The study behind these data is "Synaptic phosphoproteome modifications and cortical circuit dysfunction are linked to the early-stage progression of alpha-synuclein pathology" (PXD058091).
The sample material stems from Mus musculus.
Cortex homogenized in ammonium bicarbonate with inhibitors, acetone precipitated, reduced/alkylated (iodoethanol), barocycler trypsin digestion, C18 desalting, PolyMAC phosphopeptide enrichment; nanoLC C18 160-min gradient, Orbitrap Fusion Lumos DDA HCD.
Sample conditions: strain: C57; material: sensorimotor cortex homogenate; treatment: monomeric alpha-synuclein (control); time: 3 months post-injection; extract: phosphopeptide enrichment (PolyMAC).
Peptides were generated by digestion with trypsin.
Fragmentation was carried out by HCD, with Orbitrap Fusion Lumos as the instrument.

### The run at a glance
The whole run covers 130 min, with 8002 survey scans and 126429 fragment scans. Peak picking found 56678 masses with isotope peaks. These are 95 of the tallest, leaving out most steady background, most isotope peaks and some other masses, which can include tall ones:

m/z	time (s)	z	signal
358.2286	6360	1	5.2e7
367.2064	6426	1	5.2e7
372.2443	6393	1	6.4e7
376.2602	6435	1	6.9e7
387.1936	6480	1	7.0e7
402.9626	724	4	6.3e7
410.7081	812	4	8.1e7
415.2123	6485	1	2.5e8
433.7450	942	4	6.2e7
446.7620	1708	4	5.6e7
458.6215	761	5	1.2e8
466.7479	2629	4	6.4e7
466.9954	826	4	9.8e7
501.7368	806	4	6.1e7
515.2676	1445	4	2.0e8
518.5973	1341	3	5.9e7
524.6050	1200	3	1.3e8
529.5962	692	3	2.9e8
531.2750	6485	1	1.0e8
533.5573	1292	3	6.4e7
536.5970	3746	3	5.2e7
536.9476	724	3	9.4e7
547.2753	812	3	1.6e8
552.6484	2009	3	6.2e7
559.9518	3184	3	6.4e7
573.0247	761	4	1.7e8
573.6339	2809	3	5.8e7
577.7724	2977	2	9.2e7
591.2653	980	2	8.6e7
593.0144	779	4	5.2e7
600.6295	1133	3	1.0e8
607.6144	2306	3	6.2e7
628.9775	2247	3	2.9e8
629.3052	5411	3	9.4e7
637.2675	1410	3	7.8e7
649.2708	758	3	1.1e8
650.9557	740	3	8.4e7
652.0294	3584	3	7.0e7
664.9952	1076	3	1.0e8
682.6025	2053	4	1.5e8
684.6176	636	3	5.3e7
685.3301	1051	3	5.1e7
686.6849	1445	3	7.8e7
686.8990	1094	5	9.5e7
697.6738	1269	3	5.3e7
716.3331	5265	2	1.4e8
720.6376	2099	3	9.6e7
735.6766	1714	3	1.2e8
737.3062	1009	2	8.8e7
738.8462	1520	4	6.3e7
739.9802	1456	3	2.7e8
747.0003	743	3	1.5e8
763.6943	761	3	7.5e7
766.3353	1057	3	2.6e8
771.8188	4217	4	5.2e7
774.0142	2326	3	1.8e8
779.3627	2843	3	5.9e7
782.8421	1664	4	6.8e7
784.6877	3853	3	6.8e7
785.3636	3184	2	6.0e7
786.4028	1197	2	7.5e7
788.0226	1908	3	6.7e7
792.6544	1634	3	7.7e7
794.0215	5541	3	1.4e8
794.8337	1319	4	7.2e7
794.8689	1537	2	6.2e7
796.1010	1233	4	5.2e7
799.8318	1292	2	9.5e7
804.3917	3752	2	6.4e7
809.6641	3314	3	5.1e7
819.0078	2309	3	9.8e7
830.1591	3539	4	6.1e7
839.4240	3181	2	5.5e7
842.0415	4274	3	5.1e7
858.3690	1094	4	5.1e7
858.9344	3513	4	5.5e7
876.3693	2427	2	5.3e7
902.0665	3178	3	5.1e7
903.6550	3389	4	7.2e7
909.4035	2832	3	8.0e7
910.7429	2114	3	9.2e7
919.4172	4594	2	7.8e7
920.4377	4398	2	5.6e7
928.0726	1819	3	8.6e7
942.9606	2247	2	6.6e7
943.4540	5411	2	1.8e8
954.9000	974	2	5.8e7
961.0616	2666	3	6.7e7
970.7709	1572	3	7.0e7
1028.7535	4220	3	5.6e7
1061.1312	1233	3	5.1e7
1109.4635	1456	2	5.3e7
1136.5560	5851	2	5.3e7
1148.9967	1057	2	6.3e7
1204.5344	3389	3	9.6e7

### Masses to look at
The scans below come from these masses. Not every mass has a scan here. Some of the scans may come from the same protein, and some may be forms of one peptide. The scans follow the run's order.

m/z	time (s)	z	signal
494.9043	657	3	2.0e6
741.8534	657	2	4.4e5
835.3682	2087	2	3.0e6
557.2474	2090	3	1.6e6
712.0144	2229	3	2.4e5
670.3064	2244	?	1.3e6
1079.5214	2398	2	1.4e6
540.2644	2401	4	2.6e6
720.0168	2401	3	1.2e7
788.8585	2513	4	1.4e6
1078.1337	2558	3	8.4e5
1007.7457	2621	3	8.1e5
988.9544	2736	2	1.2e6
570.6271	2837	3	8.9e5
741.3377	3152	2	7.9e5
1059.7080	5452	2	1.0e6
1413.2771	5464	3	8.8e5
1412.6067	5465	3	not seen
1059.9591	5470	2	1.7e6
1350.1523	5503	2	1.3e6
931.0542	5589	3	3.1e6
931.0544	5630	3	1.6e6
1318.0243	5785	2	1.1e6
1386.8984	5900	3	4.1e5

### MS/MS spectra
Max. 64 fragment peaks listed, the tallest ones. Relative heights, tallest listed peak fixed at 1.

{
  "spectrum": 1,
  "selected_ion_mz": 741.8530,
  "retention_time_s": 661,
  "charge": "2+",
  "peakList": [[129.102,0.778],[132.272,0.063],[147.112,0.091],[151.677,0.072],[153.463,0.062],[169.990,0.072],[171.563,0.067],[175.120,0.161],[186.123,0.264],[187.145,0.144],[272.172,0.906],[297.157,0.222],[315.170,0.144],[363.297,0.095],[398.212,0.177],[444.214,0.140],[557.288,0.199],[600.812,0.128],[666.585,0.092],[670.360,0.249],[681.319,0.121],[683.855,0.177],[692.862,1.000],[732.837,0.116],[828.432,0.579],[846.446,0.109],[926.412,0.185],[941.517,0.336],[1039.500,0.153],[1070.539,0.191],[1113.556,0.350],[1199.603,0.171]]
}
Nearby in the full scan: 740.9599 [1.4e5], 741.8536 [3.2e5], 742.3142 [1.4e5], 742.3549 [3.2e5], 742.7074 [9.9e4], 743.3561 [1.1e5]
Peptide candidates:
  GKEELSASGKGS(ph)PR | 99%
From: Apoptosis-inducing factor 3 (Aifm3, Q3TY86)
Peak labels: y1 175.120; b2 186.123; y2 272.172; b3-18 297.157; b3 315.170; y4-98 398.212; b4 444.214; b5 557.288; y7-98 670.360; y6 681.319; p-98^2 692.862; p-18^2 732.837; y9-98 828.432; y9 926.412; y10-98 941.517; y10 1039.500; y11-98 1070.539; b12-98 1113.556; y12-98 1199.603

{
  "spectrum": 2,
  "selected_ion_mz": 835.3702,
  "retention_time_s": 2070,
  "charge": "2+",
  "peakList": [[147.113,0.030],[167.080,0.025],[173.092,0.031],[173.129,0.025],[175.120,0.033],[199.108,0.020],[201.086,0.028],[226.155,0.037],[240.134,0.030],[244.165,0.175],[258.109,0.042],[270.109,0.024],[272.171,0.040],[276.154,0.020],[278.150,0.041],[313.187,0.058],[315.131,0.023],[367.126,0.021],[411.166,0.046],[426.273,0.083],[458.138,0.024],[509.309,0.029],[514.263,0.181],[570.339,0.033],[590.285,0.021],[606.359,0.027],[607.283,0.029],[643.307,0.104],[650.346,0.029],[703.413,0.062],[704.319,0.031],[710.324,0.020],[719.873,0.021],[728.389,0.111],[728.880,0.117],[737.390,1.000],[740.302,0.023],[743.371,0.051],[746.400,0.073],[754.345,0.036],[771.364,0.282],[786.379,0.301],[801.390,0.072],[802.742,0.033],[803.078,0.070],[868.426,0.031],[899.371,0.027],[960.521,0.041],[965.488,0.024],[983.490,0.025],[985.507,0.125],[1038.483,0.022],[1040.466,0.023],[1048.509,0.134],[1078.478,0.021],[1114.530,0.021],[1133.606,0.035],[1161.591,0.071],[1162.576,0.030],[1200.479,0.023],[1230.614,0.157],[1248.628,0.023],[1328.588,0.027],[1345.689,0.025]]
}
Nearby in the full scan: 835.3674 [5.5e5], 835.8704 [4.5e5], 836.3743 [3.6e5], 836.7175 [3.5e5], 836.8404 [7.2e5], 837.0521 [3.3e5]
Peptide candidates:
  RLEDEQPPT(ph)LS(ph)PK | 99%
From: Calcium-activated potassium channel subunit alpha-1 (Kcnma1, Q08460)
Peak labels: y1 147.113; y2-18 226.155; y2 244.165; y3-98 313.187; y3 411.166; y4-98 426.273; b4 514.263; y5-98 607.283; b5 643.307; a6 743.371; b6-17 754.345; b6 771.364; p-98^2 786.379; y7-98 801.390; b7 868.426; y7 899.371; b9-98 1048.509; b10-98 1161.591; b11-98 1328.588

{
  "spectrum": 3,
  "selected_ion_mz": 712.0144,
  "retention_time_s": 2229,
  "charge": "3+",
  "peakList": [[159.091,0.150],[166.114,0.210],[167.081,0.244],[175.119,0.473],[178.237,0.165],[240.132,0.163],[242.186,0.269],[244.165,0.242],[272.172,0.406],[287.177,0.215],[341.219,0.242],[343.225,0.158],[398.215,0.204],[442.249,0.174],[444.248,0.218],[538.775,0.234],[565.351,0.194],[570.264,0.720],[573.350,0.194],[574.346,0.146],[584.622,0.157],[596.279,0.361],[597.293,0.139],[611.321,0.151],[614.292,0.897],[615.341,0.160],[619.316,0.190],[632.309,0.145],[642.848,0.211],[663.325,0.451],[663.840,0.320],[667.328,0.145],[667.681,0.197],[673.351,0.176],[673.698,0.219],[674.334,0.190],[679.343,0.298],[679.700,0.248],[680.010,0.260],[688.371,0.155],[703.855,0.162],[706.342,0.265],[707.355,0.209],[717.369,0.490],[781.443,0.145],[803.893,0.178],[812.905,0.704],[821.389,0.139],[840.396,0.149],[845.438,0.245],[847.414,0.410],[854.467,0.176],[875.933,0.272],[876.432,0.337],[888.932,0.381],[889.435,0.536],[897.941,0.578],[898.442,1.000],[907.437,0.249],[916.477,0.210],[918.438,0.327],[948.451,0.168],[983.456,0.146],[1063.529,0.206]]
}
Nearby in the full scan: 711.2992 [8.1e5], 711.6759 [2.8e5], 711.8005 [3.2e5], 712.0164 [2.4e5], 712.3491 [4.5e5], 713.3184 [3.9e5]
Peptide candidates:
  LKTS(ph)PNEGLSGNPADLERR | 98%
From: Plasma membrane calcium-transporting ATPase 1 (Atp2b1, G5E829)
Peak labels: y2^2 166.114; y1 175.119; b2 242.186; y4^2 287.177; y3-18 442.249; y4 573.350; y5 688.371; p-17^3 706.342; y13^2 707.355; y15-18^2 803.893; y15^2 812.905; y16-98^2 847.414; y17-98^2 897.941; y17-98^2 iso1 898.442

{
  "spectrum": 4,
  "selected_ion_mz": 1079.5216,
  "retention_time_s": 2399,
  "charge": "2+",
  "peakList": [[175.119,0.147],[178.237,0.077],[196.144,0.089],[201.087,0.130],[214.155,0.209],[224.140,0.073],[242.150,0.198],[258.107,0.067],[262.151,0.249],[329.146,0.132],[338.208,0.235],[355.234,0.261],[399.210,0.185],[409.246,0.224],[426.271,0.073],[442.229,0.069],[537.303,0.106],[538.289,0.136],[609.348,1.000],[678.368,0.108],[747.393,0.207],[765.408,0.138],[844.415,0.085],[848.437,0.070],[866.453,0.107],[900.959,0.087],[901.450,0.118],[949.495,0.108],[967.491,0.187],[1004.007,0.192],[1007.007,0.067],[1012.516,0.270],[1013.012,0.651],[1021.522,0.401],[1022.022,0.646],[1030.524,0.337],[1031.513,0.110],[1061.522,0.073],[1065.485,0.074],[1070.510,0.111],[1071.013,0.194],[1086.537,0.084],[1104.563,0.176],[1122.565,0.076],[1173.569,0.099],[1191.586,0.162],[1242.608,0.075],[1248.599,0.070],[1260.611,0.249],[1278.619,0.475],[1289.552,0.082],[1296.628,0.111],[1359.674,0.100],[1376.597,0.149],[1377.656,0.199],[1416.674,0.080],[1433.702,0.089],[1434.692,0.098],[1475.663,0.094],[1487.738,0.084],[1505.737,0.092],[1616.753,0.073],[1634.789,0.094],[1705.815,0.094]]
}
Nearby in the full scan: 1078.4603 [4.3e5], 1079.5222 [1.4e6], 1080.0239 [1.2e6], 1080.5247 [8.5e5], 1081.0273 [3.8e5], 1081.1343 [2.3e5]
Peptide candidates:
  QLLAEQVSSHTTSS(ph)PLHSR | 98%
From: Syntaxin-16 (Stx16, Q8BVI5)
Peak labels: y1 175.119; internal AE 201.087; a2 214.155; b2-18 224.140; b2 242.150; internal EQ 258.107; y2 262.151; internal AEQ 329.146; b3-17 338.208; b3 355.234; y3 399.210; b4-17 409.246; b4 426.271; internal LAEQ 442.229; b5-18 537.303; b5-17 538.289; y5 609.348; y6-98 678.368; b7-17 765.408; y8-98 866.453; y9-98 967.491; p-98^2 1030.524; p-18^2 1070.510; p-17^2 1071.013; y10-98 1104.563; y11-98 1191.586; y12 1376.597; y13 1475.663; y14-98 1505.737; y15-98 1634.789; y16-98 1705.815

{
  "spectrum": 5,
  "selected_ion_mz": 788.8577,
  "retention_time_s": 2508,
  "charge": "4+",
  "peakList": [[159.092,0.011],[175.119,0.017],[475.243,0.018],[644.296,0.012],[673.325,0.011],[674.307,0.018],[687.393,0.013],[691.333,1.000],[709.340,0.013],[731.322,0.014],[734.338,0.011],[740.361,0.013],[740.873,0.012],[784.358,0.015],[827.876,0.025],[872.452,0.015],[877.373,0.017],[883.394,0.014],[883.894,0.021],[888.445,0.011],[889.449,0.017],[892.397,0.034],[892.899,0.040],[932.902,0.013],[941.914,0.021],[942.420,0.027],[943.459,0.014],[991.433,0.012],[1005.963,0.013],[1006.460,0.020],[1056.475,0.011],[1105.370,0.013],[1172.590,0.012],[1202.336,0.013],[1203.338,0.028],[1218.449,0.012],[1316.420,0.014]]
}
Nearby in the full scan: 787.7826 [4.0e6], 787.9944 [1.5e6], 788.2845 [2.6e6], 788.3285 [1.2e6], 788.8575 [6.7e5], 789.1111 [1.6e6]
Peptide candidates:
  KAEGATLSNATGAVESTS(ph)QAGDRGSVSSYDR | 20%
  KAEGATLSNATGAVEST(ph)SQAGDRGSVSSYDR | 15%
  KAEGATLSNATGAVESTSQAGDRGSVS(ph)SYDR | 15%
  KAEGATLSNATGAVESTSQAGDRGSVSS(ph)YDR | 15%
  other | 35%
Same sequence; the site is what is uncertain.
From: Protein kinase C and casein kinase substrate in neurons protein 1 (Pacsin1, Q61644), if the peptide is right
Peak labels, taking the likeliest candidate: y1 175.119; p-18^4 784.358; y16-98^2 827.876; b9 872.452; y17-98^2 892.397; y17-98^2 iso1 892.899; y18-98^2 941.914; b19^2 942.420; y20-98^2 1005.963; b21^2 1006.460; y21-98^2 1056.475; b13 1172.590

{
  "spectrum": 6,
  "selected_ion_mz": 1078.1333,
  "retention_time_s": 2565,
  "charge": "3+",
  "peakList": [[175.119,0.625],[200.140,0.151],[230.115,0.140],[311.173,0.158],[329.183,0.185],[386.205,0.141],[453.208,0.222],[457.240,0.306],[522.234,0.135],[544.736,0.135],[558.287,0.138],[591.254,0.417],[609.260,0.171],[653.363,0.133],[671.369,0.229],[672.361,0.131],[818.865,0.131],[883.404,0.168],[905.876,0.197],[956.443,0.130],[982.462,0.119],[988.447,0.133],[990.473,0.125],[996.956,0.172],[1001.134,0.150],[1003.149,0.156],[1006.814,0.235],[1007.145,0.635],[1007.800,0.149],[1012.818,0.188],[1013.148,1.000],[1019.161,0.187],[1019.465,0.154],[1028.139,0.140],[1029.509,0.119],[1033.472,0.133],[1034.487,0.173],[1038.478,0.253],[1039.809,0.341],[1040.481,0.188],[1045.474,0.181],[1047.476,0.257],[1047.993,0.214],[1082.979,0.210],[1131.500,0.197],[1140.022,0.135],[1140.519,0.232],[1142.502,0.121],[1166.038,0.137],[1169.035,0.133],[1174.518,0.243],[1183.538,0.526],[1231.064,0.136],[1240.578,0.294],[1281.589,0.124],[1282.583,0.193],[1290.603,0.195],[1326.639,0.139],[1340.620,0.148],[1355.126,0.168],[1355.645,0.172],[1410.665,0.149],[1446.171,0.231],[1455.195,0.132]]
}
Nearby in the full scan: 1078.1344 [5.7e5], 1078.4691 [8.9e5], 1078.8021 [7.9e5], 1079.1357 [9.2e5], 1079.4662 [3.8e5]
Peptide candidates:
  KAEGATLSNATGAVESTSQAGDRGS(ph)VSS(ph)YDR | 35%
  KAEGATLS(ph)NATGAVESTSQAGDRGSVSS(ph)YDR | 10%
  KAEGATLSNATGAVESTS(ph)QAGDRGSVSS(ph)YDR | 10%
  KAEGATLSNATGAVES(ph)TSQAGDRGSVSS(ph)YDR | 10%
  other | 35%
Same sequence; the site is what is uncertain.
From: Protein kinase C and casein kinase substrate in neurons protein 1 (Pacsin1, Q61644), if the peptide is right
Peak labels, taking the likeliest candidate: y1 175.119; b2 200.140; internal GAT 230.115; b3-18 311.173; b3 329.183; b4 386.205; y3 453.208; b5 457.240; y4-98 522.234; y9-98^2 544.736; b6 558.287; y5-98 609.260; b7-18 653.363; b7 671.369; p-98^3 1045.474

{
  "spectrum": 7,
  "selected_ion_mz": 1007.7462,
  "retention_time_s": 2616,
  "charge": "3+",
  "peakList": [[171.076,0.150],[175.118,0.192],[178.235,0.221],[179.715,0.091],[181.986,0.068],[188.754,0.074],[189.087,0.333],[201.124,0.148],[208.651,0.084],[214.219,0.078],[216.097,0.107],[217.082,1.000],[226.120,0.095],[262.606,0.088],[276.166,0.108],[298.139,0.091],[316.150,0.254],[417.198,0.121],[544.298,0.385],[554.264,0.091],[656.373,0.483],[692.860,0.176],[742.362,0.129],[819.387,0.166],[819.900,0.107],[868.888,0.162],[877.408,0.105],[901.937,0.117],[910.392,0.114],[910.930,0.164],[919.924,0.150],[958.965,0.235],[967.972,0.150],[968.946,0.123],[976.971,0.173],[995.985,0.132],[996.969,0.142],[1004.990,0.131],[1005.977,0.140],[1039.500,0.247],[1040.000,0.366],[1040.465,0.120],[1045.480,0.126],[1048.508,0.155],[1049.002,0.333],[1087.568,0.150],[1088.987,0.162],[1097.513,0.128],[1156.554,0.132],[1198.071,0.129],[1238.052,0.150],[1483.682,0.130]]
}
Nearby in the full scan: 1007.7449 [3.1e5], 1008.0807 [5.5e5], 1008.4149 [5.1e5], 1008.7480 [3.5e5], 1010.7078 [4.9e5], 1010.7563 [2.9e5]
Peptide candidates:
  SEVTSQS(ph)GLS(ph)NSSDS(ph)LDSSTRPPSVTR | 30%
  SEVTS(ph)QSGLS(ph)NSSDS(ph)LDSSTRPPSVTR | 20%
  SEVTS(ph)QS(ph)GLSNSSDS(ph)LDSSTRPPSVTR | 20%
  other | 30%
Same sequence; the site is what is uncertain.
From: Disks large-associated protein 4 (Dlgap4, B1AZP2), if the peptide is right
Peak labels, taking the likeliest candidate: y1 175.118; a2 189.087; b2 217.082; y2 276.166; b3-18 298.139; b3 316.150; b4 417.198; y10^2 544.298; y6 656.373; y13-98^2 692.860

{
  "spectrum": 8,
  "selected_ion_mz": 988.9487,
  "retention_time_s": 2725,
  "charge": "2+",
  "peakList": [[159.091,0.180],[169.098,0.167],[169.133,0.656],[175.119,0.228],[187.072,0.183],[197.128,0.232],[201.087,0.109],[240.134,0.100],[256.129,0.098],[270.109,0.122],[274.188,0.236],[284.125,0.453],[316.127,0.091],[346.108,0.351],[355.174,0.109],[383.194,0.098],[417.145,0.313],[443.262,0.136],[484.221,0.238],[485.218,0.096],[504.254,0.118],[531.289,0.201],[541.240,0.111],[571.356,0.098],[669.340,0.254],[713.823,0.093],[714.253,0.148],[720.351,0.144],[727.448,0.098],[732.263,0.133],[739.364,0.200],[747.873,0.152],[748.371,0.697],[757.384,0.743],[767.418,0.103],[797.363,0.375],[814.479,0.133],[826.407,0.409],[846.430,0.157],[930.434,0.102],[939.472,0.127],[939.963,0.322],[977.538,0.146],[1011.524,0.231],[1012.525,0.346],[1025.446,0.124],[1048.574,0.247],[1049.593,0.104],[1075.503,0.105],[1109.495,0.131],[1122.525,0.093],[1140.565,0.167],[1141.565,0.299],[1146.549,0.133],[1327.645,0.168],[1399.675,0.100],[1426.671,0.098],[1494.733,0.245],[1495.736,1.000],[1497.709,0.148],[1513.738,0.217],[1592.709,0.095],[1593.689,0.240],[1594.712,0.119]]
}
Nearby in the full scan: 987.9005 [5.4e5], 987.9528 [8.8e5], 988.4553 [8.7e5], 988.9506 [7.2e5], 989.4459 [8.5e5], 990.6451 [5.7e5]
Peptide candidates:
  (ac)-GDMANNSVAYSGVKNS(ph)LK | 99%
From: Plasma membrane calcium-transporting ATPase 1 (Atp2b1, G5E829)
Peak labels: a2 187.072; internal NNS 316.127; b3 346.108; b4 417.145; y4-98 443.262; y4 541.240; y5-98 571.356; y5 669.340; b7-18 714.253; y7-98 727.448; b7 732.263; y8-98 814.479; p-98^2 939.963; y9-98 977.538; y10-98 1048.574; y10 1146.549

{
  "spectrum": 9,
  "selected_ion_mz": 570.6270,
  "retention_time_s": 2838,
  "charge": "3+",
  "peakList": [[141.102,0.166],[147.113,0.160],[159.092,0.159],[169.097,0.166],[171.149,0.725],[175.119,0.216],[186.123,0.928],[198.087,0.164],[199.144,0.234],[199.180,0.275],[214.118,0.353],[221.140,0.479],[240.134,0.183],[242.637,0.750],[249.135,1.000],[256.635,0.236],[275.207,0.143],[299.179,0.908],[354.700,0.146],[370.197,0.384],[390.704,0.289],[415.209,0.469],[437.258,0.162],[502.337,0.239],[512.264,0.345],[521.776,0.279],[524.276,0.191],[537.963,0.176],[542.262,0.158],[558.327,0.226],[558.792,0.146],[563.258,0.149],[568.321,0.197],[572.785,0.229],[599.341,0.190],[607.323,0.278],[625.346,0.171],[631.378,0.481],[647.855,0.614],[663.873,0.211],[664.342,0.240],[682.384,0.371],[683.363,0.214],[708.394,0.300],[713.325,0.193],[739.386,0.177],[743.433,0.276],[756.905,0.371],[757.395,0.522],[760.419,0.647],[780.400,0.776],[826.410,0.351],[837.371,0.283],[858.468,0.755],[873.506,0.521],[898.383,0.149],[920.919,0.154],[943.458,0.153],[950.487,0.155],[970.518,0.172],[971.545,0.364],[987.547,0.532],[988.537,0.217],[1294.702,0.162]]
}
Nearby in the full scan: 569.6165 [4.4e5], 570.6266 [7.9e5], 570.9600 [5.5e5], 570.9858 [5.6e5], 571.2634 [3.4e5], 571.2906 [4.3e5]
Peptide candidates:
  ASPPGSPEDADKLRGGR | 90%
From: RNA binding protein fox-1 homolog 1 (Rbfox1, A0AAQ4VMW2)
Peak labels: y1 175.119; y10^2 558.792; y11^2 607.323; y9-17 970.518; y9 987.547

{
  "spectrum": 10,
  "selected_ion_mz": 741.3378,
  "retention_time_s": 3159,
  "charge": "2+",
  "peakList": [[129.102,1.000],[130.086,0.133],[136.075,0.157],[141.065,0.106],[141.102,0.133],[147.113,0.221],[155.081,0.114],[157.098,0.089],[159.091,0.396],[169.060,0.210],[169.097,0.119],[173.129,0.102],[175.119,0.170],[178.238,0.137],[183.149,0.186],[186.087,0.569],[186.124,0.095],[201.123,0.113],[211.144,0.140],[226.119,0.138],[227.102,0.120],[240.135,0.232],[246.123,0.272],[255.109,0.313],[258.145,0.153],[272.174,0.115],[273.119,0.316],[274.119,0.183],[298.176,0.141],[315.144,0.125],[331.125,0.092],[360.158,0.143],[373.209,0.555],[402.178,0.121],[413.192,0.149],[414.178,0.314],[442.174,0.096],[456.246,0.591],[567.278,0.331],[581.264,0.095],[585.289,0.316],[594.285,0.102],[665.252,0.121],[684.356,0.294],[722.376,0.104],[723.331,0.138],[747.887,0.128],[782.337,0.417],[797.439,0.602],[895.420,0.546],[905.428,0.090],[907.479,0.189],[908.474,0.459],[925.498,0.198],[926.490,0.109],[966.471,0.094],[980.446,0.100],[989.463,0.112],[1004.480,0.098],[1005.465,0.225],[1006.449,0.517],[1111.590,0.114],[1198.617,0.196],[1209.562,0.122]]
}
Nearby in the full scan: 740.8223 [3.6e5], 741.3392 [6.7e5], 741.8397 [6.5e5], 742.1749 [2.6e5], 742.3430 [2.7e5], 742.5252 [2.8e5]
Peptide candidates:
  ANSWQLVET(ph)PEK | 99%
From: Disks large-associated protein 4 (Dlgap4, B1AZP2)
Peak labels: y1-18 129.102; y1-17 130.086; y1 147.113; imm W 159.091; b2-17 169.060; b2 186.087; internal PE 227.102; internal SW-28 246.123; b3-18 255.109; y2-18 258.145; b3 273.119; internal SW 274.119; internal WQ 315.144; y3 373.209; internal SWQ 402.178; b4-17 442.174; y4-98 456.246; y5-98 585.289; y5-18 665.252; y6-98 684.356; y6 782.337; y7-98 797.439; y7 895.420; y8-98 925.498; y8-18 1005.465; y8-17 1006.449; y9-98 1111.590; y10-98 1198.617; y9 1209.562

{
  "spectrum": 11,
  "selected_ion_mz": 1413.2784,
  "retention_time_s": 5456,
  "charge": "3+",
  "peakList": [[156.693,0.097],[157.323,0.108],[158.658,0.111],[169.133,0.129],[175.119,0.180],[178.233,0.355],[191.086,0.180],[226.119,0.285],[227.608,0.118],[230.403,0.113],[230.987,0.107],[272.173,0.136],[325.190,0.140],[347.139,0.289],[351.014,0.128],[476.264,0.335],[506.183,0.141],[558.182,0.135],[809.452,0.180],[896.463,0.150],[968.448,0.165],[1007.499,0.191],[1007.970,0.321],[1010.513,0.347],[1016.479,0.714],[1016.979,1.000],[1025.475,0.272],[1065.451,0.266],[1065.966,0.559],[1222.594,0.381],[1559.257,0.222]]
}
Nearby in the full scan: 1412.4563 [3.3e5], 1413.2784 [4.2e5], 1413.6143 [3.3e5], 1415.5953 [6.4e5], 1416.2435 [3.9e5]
Peptide candidates:
  SMQFDDSIGVLQANSQGFT(ph)PPGMDRSS(ph)PDNSPVHGMLR isolated at M+2 | 20%
  SMQFDDS(ph)IGVLQANSQGFTPPGMDRSS(ph)PDNSPVHGMLR isolated at M+2 | 20%
  SMQFDDSIGVLQANS(ph)QGFTPPGMDRSS(ph)PDNSPVHGMLR isolated at M+2 | 10%
  other | 50%
Same sequence; the site is what is uncertain.
From: Calcium-activated potassium channel subunit alpha-1 (Kcnma1, Q08460), if the peptide is right
Peak labels, taking the likeliest candidate: y1 175.119; a2 191.086; b3 347.139; y4 476.264; internal QFDD 506.183; y7 809.452; y8 896.463; y9 1010.513; y19-98^2 1016.479; y19-98^2 iso1 1016.979; y19^2 1065.451; y11 1222.594

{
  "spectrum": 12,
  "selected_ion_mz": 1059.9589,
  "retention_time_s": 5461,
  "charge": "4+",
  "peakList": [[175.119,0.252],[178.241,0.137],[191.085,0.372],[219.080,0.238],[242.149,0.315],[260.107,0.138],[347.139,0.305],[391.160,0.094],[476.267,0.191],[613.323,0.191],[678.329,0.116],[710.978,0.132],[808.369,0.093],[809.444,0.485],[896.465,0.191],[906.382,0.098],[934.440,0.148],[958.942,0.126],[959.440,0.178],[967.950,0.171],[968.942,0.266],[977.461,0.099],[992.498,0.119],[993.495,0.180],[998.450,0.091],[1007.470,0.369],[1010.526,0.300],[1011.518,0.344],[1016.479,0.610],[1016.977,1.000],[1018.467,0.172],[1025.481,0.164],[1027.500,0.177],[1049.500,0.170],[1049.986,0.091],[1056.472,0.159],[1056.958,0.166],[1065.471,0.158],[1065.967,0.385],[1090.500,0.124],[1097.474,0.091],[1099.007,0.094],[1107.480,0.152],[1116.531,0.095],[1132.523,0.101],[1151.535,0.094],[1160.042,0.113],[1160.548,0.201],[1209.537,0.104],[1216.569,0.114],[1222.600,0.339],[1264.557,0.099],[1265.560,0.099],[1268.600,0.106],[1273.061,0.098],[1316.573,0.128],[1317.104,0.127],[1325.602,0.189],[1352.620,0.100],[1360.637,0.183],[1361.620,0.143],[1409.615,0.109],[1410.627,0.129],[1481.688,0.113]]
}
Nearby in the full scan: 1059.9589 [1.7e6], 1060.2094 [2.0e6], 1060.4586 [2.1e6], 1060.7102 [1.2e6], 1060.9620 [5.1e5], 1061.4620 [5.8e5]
Peptide candidates:
  SMQFDDSIGVLQANSQGFT(ph)PPGMDRSS(ph)PDNSPVHGMLR isolated at M+1 | 65%
  SMQFDDSIGVLQANSQGFT(ph)PPGMDRS(ph)SPDNSPVHGMLR isolated at M+1 | 15%
  SMQFDDSIGVLQANS(ph)QGFTPPGMDRSS(ph)PDNSPVHGMLR isolated at M+1 | 5%
  other | 15%
Same sequence; the site is what is uncertain.
From: Calcium-activated potassium channel subunit alpha-1 (Kcnma1, Q08460)
Peak labels, taking the likeliest candidate: y1 175.119; a2 191.085; b2 219.080; b3 347.139; internal QFD 391.160; y4 476.267; y5 613.323; y7 809.444; y18-98^2 967.950; y9-17 993.495; y9 1010.526; y19-98^2 1016.479; y19-98^2 iso1 1016.977; y19-17^2 1056.958; y19^2 1065.471; y19^2 iso1 1065.967; y11 1222.600; y23-98^2 1273.061; y24-98^2 1316.573

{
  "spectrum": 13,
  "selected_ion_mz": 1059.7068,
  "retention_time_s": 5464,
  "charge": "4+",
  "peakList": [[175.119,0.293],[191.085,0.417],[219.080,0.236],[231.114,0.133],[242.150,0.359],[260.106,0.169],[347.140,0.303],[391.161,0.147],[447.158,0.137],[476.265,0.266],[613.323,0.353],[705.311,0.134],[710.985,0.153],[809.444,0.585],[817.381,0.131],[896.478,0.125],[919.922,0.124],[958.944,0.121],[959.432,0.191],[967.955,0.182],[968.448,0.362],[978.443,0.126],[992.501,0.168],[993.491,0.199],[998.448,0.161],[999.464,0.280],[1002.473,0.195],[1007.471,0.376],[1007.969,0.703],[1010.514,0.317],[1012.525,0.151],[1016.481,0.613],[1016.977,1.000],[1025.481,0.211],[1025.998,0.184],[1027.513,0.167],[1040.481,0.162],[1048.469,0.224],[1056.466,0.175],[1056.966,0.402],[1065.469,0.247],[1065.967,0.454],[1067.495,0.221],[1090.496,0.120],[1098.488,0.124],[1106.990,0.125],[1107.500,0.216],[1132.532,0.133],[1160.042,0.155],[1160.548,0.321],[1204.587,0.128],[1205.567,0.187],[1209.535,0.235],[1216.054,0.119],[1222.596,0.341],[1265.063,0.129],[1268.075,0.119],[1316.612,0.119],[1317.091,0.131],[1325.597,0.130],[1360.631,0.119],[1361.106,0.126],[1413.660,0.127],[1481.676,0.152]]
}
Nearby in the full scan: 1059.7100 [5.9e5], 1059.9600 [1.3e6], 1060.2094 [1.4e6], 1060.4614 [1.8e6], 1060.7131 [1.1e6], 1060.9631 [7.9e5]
Peptide candidates:
  SMQFDDSIGVLQANSQGFT(ph)PPGMDRSS(ph)PDNSPVHGMLR | 40%
  SMQFDDS(ph)IGVLQANSQGFTPPGMDRSS(ph)PDNSPVHGMLR | 25%
  SMQFDDSIGVLQANSQGFT(ph)PPGMDRS(ph)SPDNSPVHGMLR | 10%
  SMQFDDS(ph)IGVLQANSQGFTPPGMDRS(ph)SPDNSPVHGMLR | 5%
  other | 20%
Same sequence; the site is what is uncertain.
From: Calcium-activated potassium channel subunit alpha-1 (Kcnma1, Q08460), if the peptide is right
Peak labels, taking the likeliest candidate: y1 175.119; a2 191.085; b2 219.080; b3 347.140; internal QFD 391.161; y4 476.265; y5 613.323; y7 809.444; y8 896.478; y18-98^2 967.955; y18-98^2 iso1 968.448; y9-18 992.501; y9-17 993.491; y9 1010.514; y19-98^2 1016.481; y19-98^2 iso1 1016.977; y19-18^2 1056.466; y19-18^2 iso1 1056.966; y19^2 1065.469; y19^2 iso1 1065.967; y20-98^2 1106.990; y20-98^2 iso1 1107.500; y11-18 1204.587; y11-17 1205.567; y11 1222.596

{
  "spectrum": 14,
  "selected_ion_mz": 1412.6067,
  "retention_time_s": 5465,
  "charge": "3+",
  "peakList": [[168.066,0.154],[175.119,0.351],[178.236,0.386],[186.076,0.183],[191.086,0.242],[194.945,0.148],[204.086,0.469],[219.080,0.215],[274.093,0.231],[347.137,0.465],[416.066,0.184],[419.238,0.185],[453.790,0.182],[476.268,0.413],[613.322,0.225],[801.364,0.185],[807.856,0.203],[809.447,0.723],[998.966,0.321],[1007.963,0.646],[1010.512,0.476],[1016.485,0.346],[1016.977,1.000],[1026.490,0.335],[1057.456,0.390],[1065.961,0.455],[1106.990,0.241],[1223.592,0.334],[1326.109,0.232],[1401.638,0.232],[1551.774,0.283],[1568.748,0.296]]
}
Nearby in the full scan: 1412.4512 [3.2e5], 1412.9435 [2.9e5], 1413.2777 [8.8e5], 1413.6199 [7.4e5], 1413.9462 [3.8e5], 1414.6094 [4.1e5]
Peptide candidates:
  SMQFDDSIGVLQANSQGFT(ph)PPGMDRSS(ph)PDNSPVHGMLR | 40%
  SMQFDDSIGVLQANSQGFT(ph)PPGMDRS(ph)SPDNSPVHGMLR | 15%
  SMQFDDSIGVLQANSQGFTPPGMDRS(ph)S(ph)PDNSPVHGMLR | 10%
  SMQFDDS(ph)IGVLQANSQGFTPPGMDRSS(ph)PDNSPVHGMLR | 5%
  other | 30%
Same sequence; the site is what is uncertain.
From: Calcium-activated potassium channel subunit alpha-1 (Kcnma1, Q08460), if the peptide is right
Peak labels, taking the likeliest candidate: y1 175.119; a2 191.086; b2 219.080; b3 347.137; y3 419.238; y4 476.268; y5 613.322; y14-18^2 807.856; y7 809.447; y9 1010.512; y19-98^2 1016.485; y20-98^2 1106.990

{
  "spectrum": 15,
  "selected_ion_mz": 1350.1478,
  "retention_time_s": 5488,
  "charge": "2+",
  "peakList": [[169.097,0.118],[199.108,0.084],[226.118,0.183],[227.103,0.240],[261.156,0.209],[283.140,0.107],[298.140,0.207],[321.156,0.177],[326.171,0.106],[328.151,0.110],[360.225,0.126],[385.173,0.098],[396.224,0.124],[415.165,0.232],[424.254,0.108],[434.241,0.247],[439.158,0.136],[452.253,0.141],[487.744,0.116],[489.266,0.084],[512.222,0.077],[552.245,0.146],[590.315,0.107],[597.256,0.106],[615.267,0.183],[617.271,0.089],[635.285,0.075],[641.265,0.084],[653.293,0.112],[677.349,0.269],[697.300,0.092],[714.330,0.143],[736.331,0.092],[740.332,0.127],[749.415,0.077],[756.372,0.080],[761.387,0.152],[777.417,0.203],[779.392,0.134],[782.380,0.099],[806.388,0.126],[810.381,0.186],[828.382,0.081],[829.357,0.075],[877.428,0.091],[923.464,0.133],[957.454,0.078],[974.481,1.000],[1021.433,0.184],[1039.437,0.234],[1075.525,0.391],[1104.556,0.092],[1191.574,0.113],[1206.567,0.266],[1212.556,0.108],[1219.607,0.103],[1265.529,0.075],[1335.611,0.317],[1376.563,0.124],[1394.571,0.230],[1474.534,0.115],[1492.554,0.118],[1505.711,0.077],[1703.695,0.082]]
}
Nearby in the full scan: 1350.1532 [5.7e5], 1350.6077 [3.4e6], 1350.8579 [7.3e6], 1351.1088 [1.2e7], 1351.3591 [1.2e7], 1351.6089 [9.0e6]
Peptide candidates: unknown

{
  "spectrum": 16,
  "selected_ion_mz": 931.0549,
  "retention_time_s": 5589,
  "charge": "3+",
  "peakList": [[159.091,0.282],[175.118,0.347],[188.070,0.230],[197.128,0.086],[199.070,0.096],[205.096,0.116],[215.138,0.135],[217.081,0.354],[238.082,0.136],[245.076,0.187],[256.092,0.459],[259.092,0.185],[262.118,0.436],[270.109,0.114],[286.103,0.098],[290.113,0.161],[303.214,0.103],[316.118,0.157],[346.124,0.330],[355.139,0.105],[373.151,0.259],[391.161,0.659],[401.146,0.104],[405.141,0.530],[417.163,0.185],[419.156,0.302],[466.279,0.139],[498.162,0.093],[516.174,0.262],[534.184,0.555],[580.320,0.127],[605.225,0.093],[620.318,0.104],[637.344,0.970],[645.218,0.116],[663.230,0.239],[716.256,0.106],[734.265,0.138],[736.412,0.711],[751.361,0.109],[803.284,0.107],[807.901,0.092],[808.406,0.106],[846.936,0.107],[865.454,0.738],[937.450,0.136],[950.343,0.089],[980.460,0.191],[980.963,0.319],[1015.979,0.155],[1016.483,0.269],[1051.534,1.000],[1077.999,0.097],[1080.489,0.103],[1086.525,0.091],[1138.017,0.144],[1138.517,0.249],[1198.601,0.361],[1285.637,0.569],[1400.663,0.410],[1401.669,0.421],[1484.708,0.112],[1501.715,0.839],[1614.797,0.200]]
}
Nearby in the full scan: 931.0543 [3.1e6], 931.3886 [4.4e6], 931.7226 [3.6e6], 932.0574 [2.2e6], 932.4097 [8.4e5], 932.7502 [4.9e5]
Peptide candidates:
  (ac)-SGS(ph)YDEASEEITDSFWEVGNYKR | 75%
  (ac)-S(ph)GSYDEASEEITDSFWEVGNYKR | 25%
Same sequence; the site is what is uncertain.
From: Protein kinase C and casein kinase substrate in neurons protein 1 (Pacsin1, Q61644)
Peak labels, taking the likeliest candidate: imm W 159.091; y1 175.118; internal IT-18 197.128; internal SE-18 199.070; internal IT 215.138; internal SE 217.081; internal DE 245.076; b3-98 256.092; internal EE 259.092; y2 303.214; internal DEA 316.118; internal SEE 346.124; internal EASE 417.163; b4-98 419.156; y3 466.279; b5-98 534.184; y4 580.320; y5-17 620.318; y5 637.344; b6-98 663.230; b7-98 734.265; y6 736.412; y12^2 751.361; y13^2 807.901; y13^2 iso1 808.406; y7 865.454; b9-98 950.343; y16^2 980.460; y16^2 iso1 980.963; y17^2 1015.979; y17^2 iso1 1016.483; y8 1051.534; y19^2 1138.017; y19^2 iso1 1138.517; y9 1198.601; y10 1285.637; y11 1400.663; y11 iso1 1401.669; y12 1501.715; y13 1614.797

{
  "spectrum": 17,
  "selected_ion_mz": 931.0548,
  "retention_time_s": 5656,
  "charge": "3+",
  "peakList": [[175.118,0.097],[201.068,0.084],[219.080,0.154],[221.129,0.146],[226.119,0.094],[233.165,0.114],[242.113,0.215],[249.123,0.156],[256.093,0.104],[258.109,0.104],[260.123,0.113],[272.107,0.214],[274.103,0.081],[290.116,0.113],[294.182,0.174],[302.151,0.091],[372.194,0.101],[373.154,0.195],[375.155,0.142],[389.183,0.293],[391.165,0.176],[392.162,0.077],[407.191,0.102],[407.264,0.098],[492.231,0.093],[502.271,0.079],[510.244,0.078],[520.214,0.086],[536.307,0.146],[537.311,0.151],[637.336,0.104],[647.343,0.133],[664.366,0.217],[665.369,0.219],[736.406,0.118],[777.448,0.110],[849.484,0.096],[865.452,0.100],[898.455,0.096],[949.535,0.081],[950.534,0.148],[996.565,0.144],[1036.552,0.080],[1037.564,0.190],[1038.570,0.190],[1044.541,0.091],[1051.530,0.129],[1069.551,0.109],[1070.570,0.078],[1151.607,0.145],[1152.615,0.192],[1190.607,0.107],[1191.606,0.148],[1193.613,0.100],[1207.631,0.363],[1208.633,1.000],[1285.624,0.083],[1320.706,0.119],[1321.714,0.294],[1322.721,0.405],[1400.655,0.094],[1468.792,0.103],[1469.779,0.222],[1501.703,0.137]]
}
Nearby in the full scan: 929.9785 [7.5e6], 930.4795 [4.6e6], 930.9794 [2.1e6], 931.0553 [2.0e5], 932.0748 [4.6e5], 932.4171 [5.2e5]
Peptide candidates:
  (ac)-SGSYDEAS(ph)EEITDSFWEVGNYKR | 50%
  (ac)-SGSY(ph)DEASEEITDSFWEVGNYKR | 30%
  (ac)-S(ph)GSYDEASEEITDSFWEVGNYKR | 5%
  other | 15%
Same sequence; the site is what is uncertain.
From: Protein kinase C and casein kinase substrate in neurons protein 1 (Pacsin1, Q61644)
Peak labels, taking the likeliest candidate: y1 175.118; b3-18 256.093; b3 274.103; y5 637.336; y6 736.406; y7 865.452; y8 1051.530; y10 1285.624; y11 1400.655; y12 1501.703

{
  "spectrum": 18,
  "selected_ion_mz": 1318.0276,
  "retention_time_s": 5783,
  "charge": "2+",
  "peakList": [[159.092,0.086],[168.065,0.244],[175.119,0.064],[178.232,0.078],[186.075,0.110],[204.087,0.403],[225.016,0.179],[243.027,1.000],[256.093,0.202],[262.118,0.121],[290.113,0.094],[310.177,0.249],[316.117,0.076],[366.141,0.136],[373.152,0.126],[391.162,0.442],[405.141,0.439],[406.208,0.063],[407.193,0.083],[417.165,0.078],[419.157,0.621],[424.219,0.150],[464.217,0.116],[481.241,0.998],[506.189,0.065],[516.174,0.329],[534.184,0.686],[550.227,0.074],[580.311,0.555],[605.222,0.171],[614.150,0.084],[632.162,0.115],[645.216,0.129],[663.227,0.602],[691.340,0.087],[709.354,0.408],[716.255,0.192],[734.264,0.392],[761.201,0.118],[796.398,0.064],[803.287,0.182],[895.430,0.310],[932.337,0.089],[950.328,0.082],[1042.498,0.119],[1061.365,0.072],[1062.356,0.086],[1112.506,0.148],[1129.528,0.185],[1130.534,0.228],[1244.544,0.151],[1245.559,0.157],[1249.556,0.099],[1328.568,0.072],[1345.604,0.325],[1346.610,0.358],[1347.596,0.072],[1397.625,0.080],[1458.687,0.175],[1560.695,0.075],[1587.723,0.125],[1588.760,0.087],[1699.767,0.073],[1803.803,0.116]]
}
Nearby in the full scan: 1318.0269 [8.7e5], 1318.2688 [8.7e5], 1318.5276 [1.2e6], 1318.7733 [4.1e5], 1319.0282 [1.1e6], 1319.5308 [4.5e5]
Peptide candidates:
  (ac)-SGS(ph)YDEASEEITDSFWEVGNYK | 80%
  (ac)-S(ph)GSYDEASEEITDSFWEVGNYK | 20%
Same sequence; the site is what is uncertain.
From: Protein kinase C and casein kinase substrate in neurons protein 1 (Pacsin1, Q61644)
Peak labels, taking the likeliest candidate: imm W 159.092; b3-98 256.093; y2 310.177; y3-18 406.208; y3-17 407.193; b4-98 419.157; y3 424.219; y4-17 464.217; y4 481.241; b5-98 534.184; internal SFWE 550.227; y5 580.311; b5-18 614.150; b5 632.162; b6-98 663.227; y6-18 691.340; y6 709.354; b7-98 734.264; b6 761.201; y7 895.430; b9-98 950.328; y8 1042.498; y9-17 1112.506; y9 1129.528; y9 iso1 1130.534; y10 1244.544; y11-17 1328.568; y11 1345.604; y11 iso1 1346.610; y12 1458.687; y13 1587.723; y14-17 1699.767; y15 1803.803

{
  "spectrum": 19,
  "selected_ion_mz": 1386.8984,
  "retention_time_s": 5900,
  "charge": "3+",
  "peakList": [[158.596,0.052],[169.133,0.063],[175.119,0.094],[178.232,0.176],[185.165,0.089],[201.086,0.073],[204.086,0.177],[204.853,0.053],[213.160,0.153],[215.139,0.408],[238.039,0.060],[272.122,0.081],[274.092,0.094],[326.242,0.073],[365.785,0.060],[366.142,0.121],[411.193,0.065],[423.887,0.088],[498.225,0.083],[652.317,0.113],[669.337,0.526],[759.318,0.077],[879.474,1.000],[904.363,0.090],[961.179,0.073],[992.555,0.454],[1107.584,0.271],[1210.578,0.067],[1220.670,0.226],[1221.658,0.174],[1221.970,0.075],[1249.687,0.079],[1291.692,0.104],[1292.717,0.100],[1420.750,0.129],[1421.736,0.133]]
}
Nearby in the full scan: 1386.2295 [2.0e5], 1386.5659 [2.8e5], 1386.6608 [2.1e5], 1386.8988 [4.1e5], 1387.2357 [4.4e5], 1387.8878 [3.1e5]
Peptide candidates:
  EADLSDQYEAAC(cam)ES(ph)AC(cam)SEAES(ph)TTAEALDLPLPSYFR isolated at M+2 | 10%
  EADLSDQYEAAC(cam)ESAC(cam)S(ph)EAES(ph)TTAEALDLPLPSYFR isolated at M+2 | 10%
  EADLSDQYEAAC(cam)ES(ph)AC(cam)SEAEST(ph)TAEALDLPLPSYFR isolated at M+2 | 10%
  EADLSDQYEAAC(cam)ESAC(cam)SEAES(ph)T(ph)TAEALDLPLPSYFR isolated at M+2 | 10%
  other | 60%
Same sequence; the site is what is uncertain.
From: Disks large-associated protein 4 (Dlgap4, B1AZP2), if the peptide is right
Peak labels, taking the likeliest candidate: y1 175.119; b2 201.086; internal EAA 272.122; b5-18 498.225; y5 669.337; b7 759.318; y7 879.474; b8-18 904.363; y8 992.555; y9 1107.584; y10 1220.670; y12 1420.750

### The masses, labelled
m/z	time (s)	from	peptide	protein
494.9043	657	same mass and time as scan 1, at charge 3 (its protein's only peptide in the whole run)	GKEELSASGKGS(ph)PR	Aifm3 (rests on one peptide)
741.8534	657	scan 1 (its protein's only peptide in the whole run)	GKEELSASGKGS(ph)PR	Aifm3 (rests on one peptide)
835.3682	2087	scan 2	RLEDEQPPT(ph)LS(ph)PK	Kcnma1
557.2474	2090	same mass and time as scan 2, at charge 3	RLEDEQPPT(ph)LS(ph)PK	Kcnma1
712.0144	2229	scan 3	LKTS(ph)PNEGLSGNPADLERR	Atp2b1
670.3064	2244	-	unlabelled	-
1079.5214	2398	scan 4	QLLAEQVSSHTTSS(ph)PLHSR	Stx16
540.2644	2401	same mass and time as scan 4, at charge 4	QLLAEQVSSHTTSS(ph)PLHSR	Stx16
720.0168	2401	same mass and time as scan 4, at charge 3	QLLAEQVSSHTTSS(ph)PLHSR	Stx16
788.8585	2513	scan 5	KAEGATLSNATGAVESTS(ph)QAGDRGSVSSYDR (only a guess)	Pacsin1, if the peptide is right
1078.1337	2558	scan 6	KAEGATLSNATGAVESTSQAGDRGS(ph)VSS(ph)YDR (only a guess)	Pacsin1, if the peptide is right
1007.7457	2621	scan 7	SEVTSQS(ph)GLS(ph)NSSDS(ph)LDSSTRPPSVTR (only a guess)	Dlgap4, if the peptide is right
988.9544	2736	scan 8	(ac)-GDMANNSVAYSGVKNS(ph)LK	Atp2b1
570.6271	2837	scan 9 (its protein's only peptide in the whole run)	ASPPGSPEDADKLRGGR	Rbfox1 (rests on one peptide)
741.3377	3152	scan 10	ANSWQLVET(ph)PEK	Dlgap4
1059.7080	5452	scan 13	SMQFDDSIGVLQANSQGFT(ph)PPGMDRSS(ph)PDNSPVHGMLR (only a guess)	Kcnma1, if the peptide is right
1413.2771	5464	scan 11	SMQFDDSIGVLQANSQGFT(ph)PPGMDRSS(ph)PDNSPVHGMLR isolated at M+2 (only a guess)	Kcnma1, if the peptide is right
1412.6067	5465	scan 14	SMQFDDSIGVLQANSQGFT(ph)PPGMDRSS(ph)PDNSPVHGMLR (only a guess)	Kcnma1, if the peptide is right
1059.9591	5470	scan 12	SMQFDDSIGVLQANSQGFT(ph)PPGMDRSS(ph)PDNSPVHGMLR isolated at M+1 (site uncertain)	Kcnma1
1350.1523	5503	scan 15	unlabelled	-
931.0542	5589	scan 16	(ac)-SGS(ph)YDEASEEITDSFWEVGNYKR (site uncertain)	Pacsin1
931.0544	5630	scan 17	(ac)-SGSYDEAS(ph)EEITDSFWEVGNYKR (site uncertain)	Pacsin1
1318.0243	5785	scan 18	(ac)-SGS(ph)YDEASEEITDSFWEVGNYK (site uncertain)	Pacsin1
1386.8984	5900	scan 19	EADLSDQYEAAC(cam)ES(ph)AC(cam)SEAES(ph)TTAEALDLPLPSYFR isolated at M+2 (only a guess)	Dlgap4, if the peptide is right

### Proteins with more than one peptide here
- Scans 2 and 12: 2 peptides of Calcium-activated potassium channel subunit alpha-1 (Kcnma1, Q08460). These scans cover residues 701-713 and 898-935 of its 1209 residues. Scans 11, 13 and 14 may belong here too.
- Scans 3 and 8: 2 peptides of Plasma membrane calcium-transporting ATPase 1 (Atp2b1, G5E829). These scans cover residues 2-19 and 63-81 of its 1220 residues.
- Scans 16, 17 and 18: 2 peptides of Protein kinase C and casein kinase substrate in neurons protein 1 (Pacsin1, Q61644). These scans cover residues 2-24 of its 441 residues. Scans 5 and 6 may belong here too.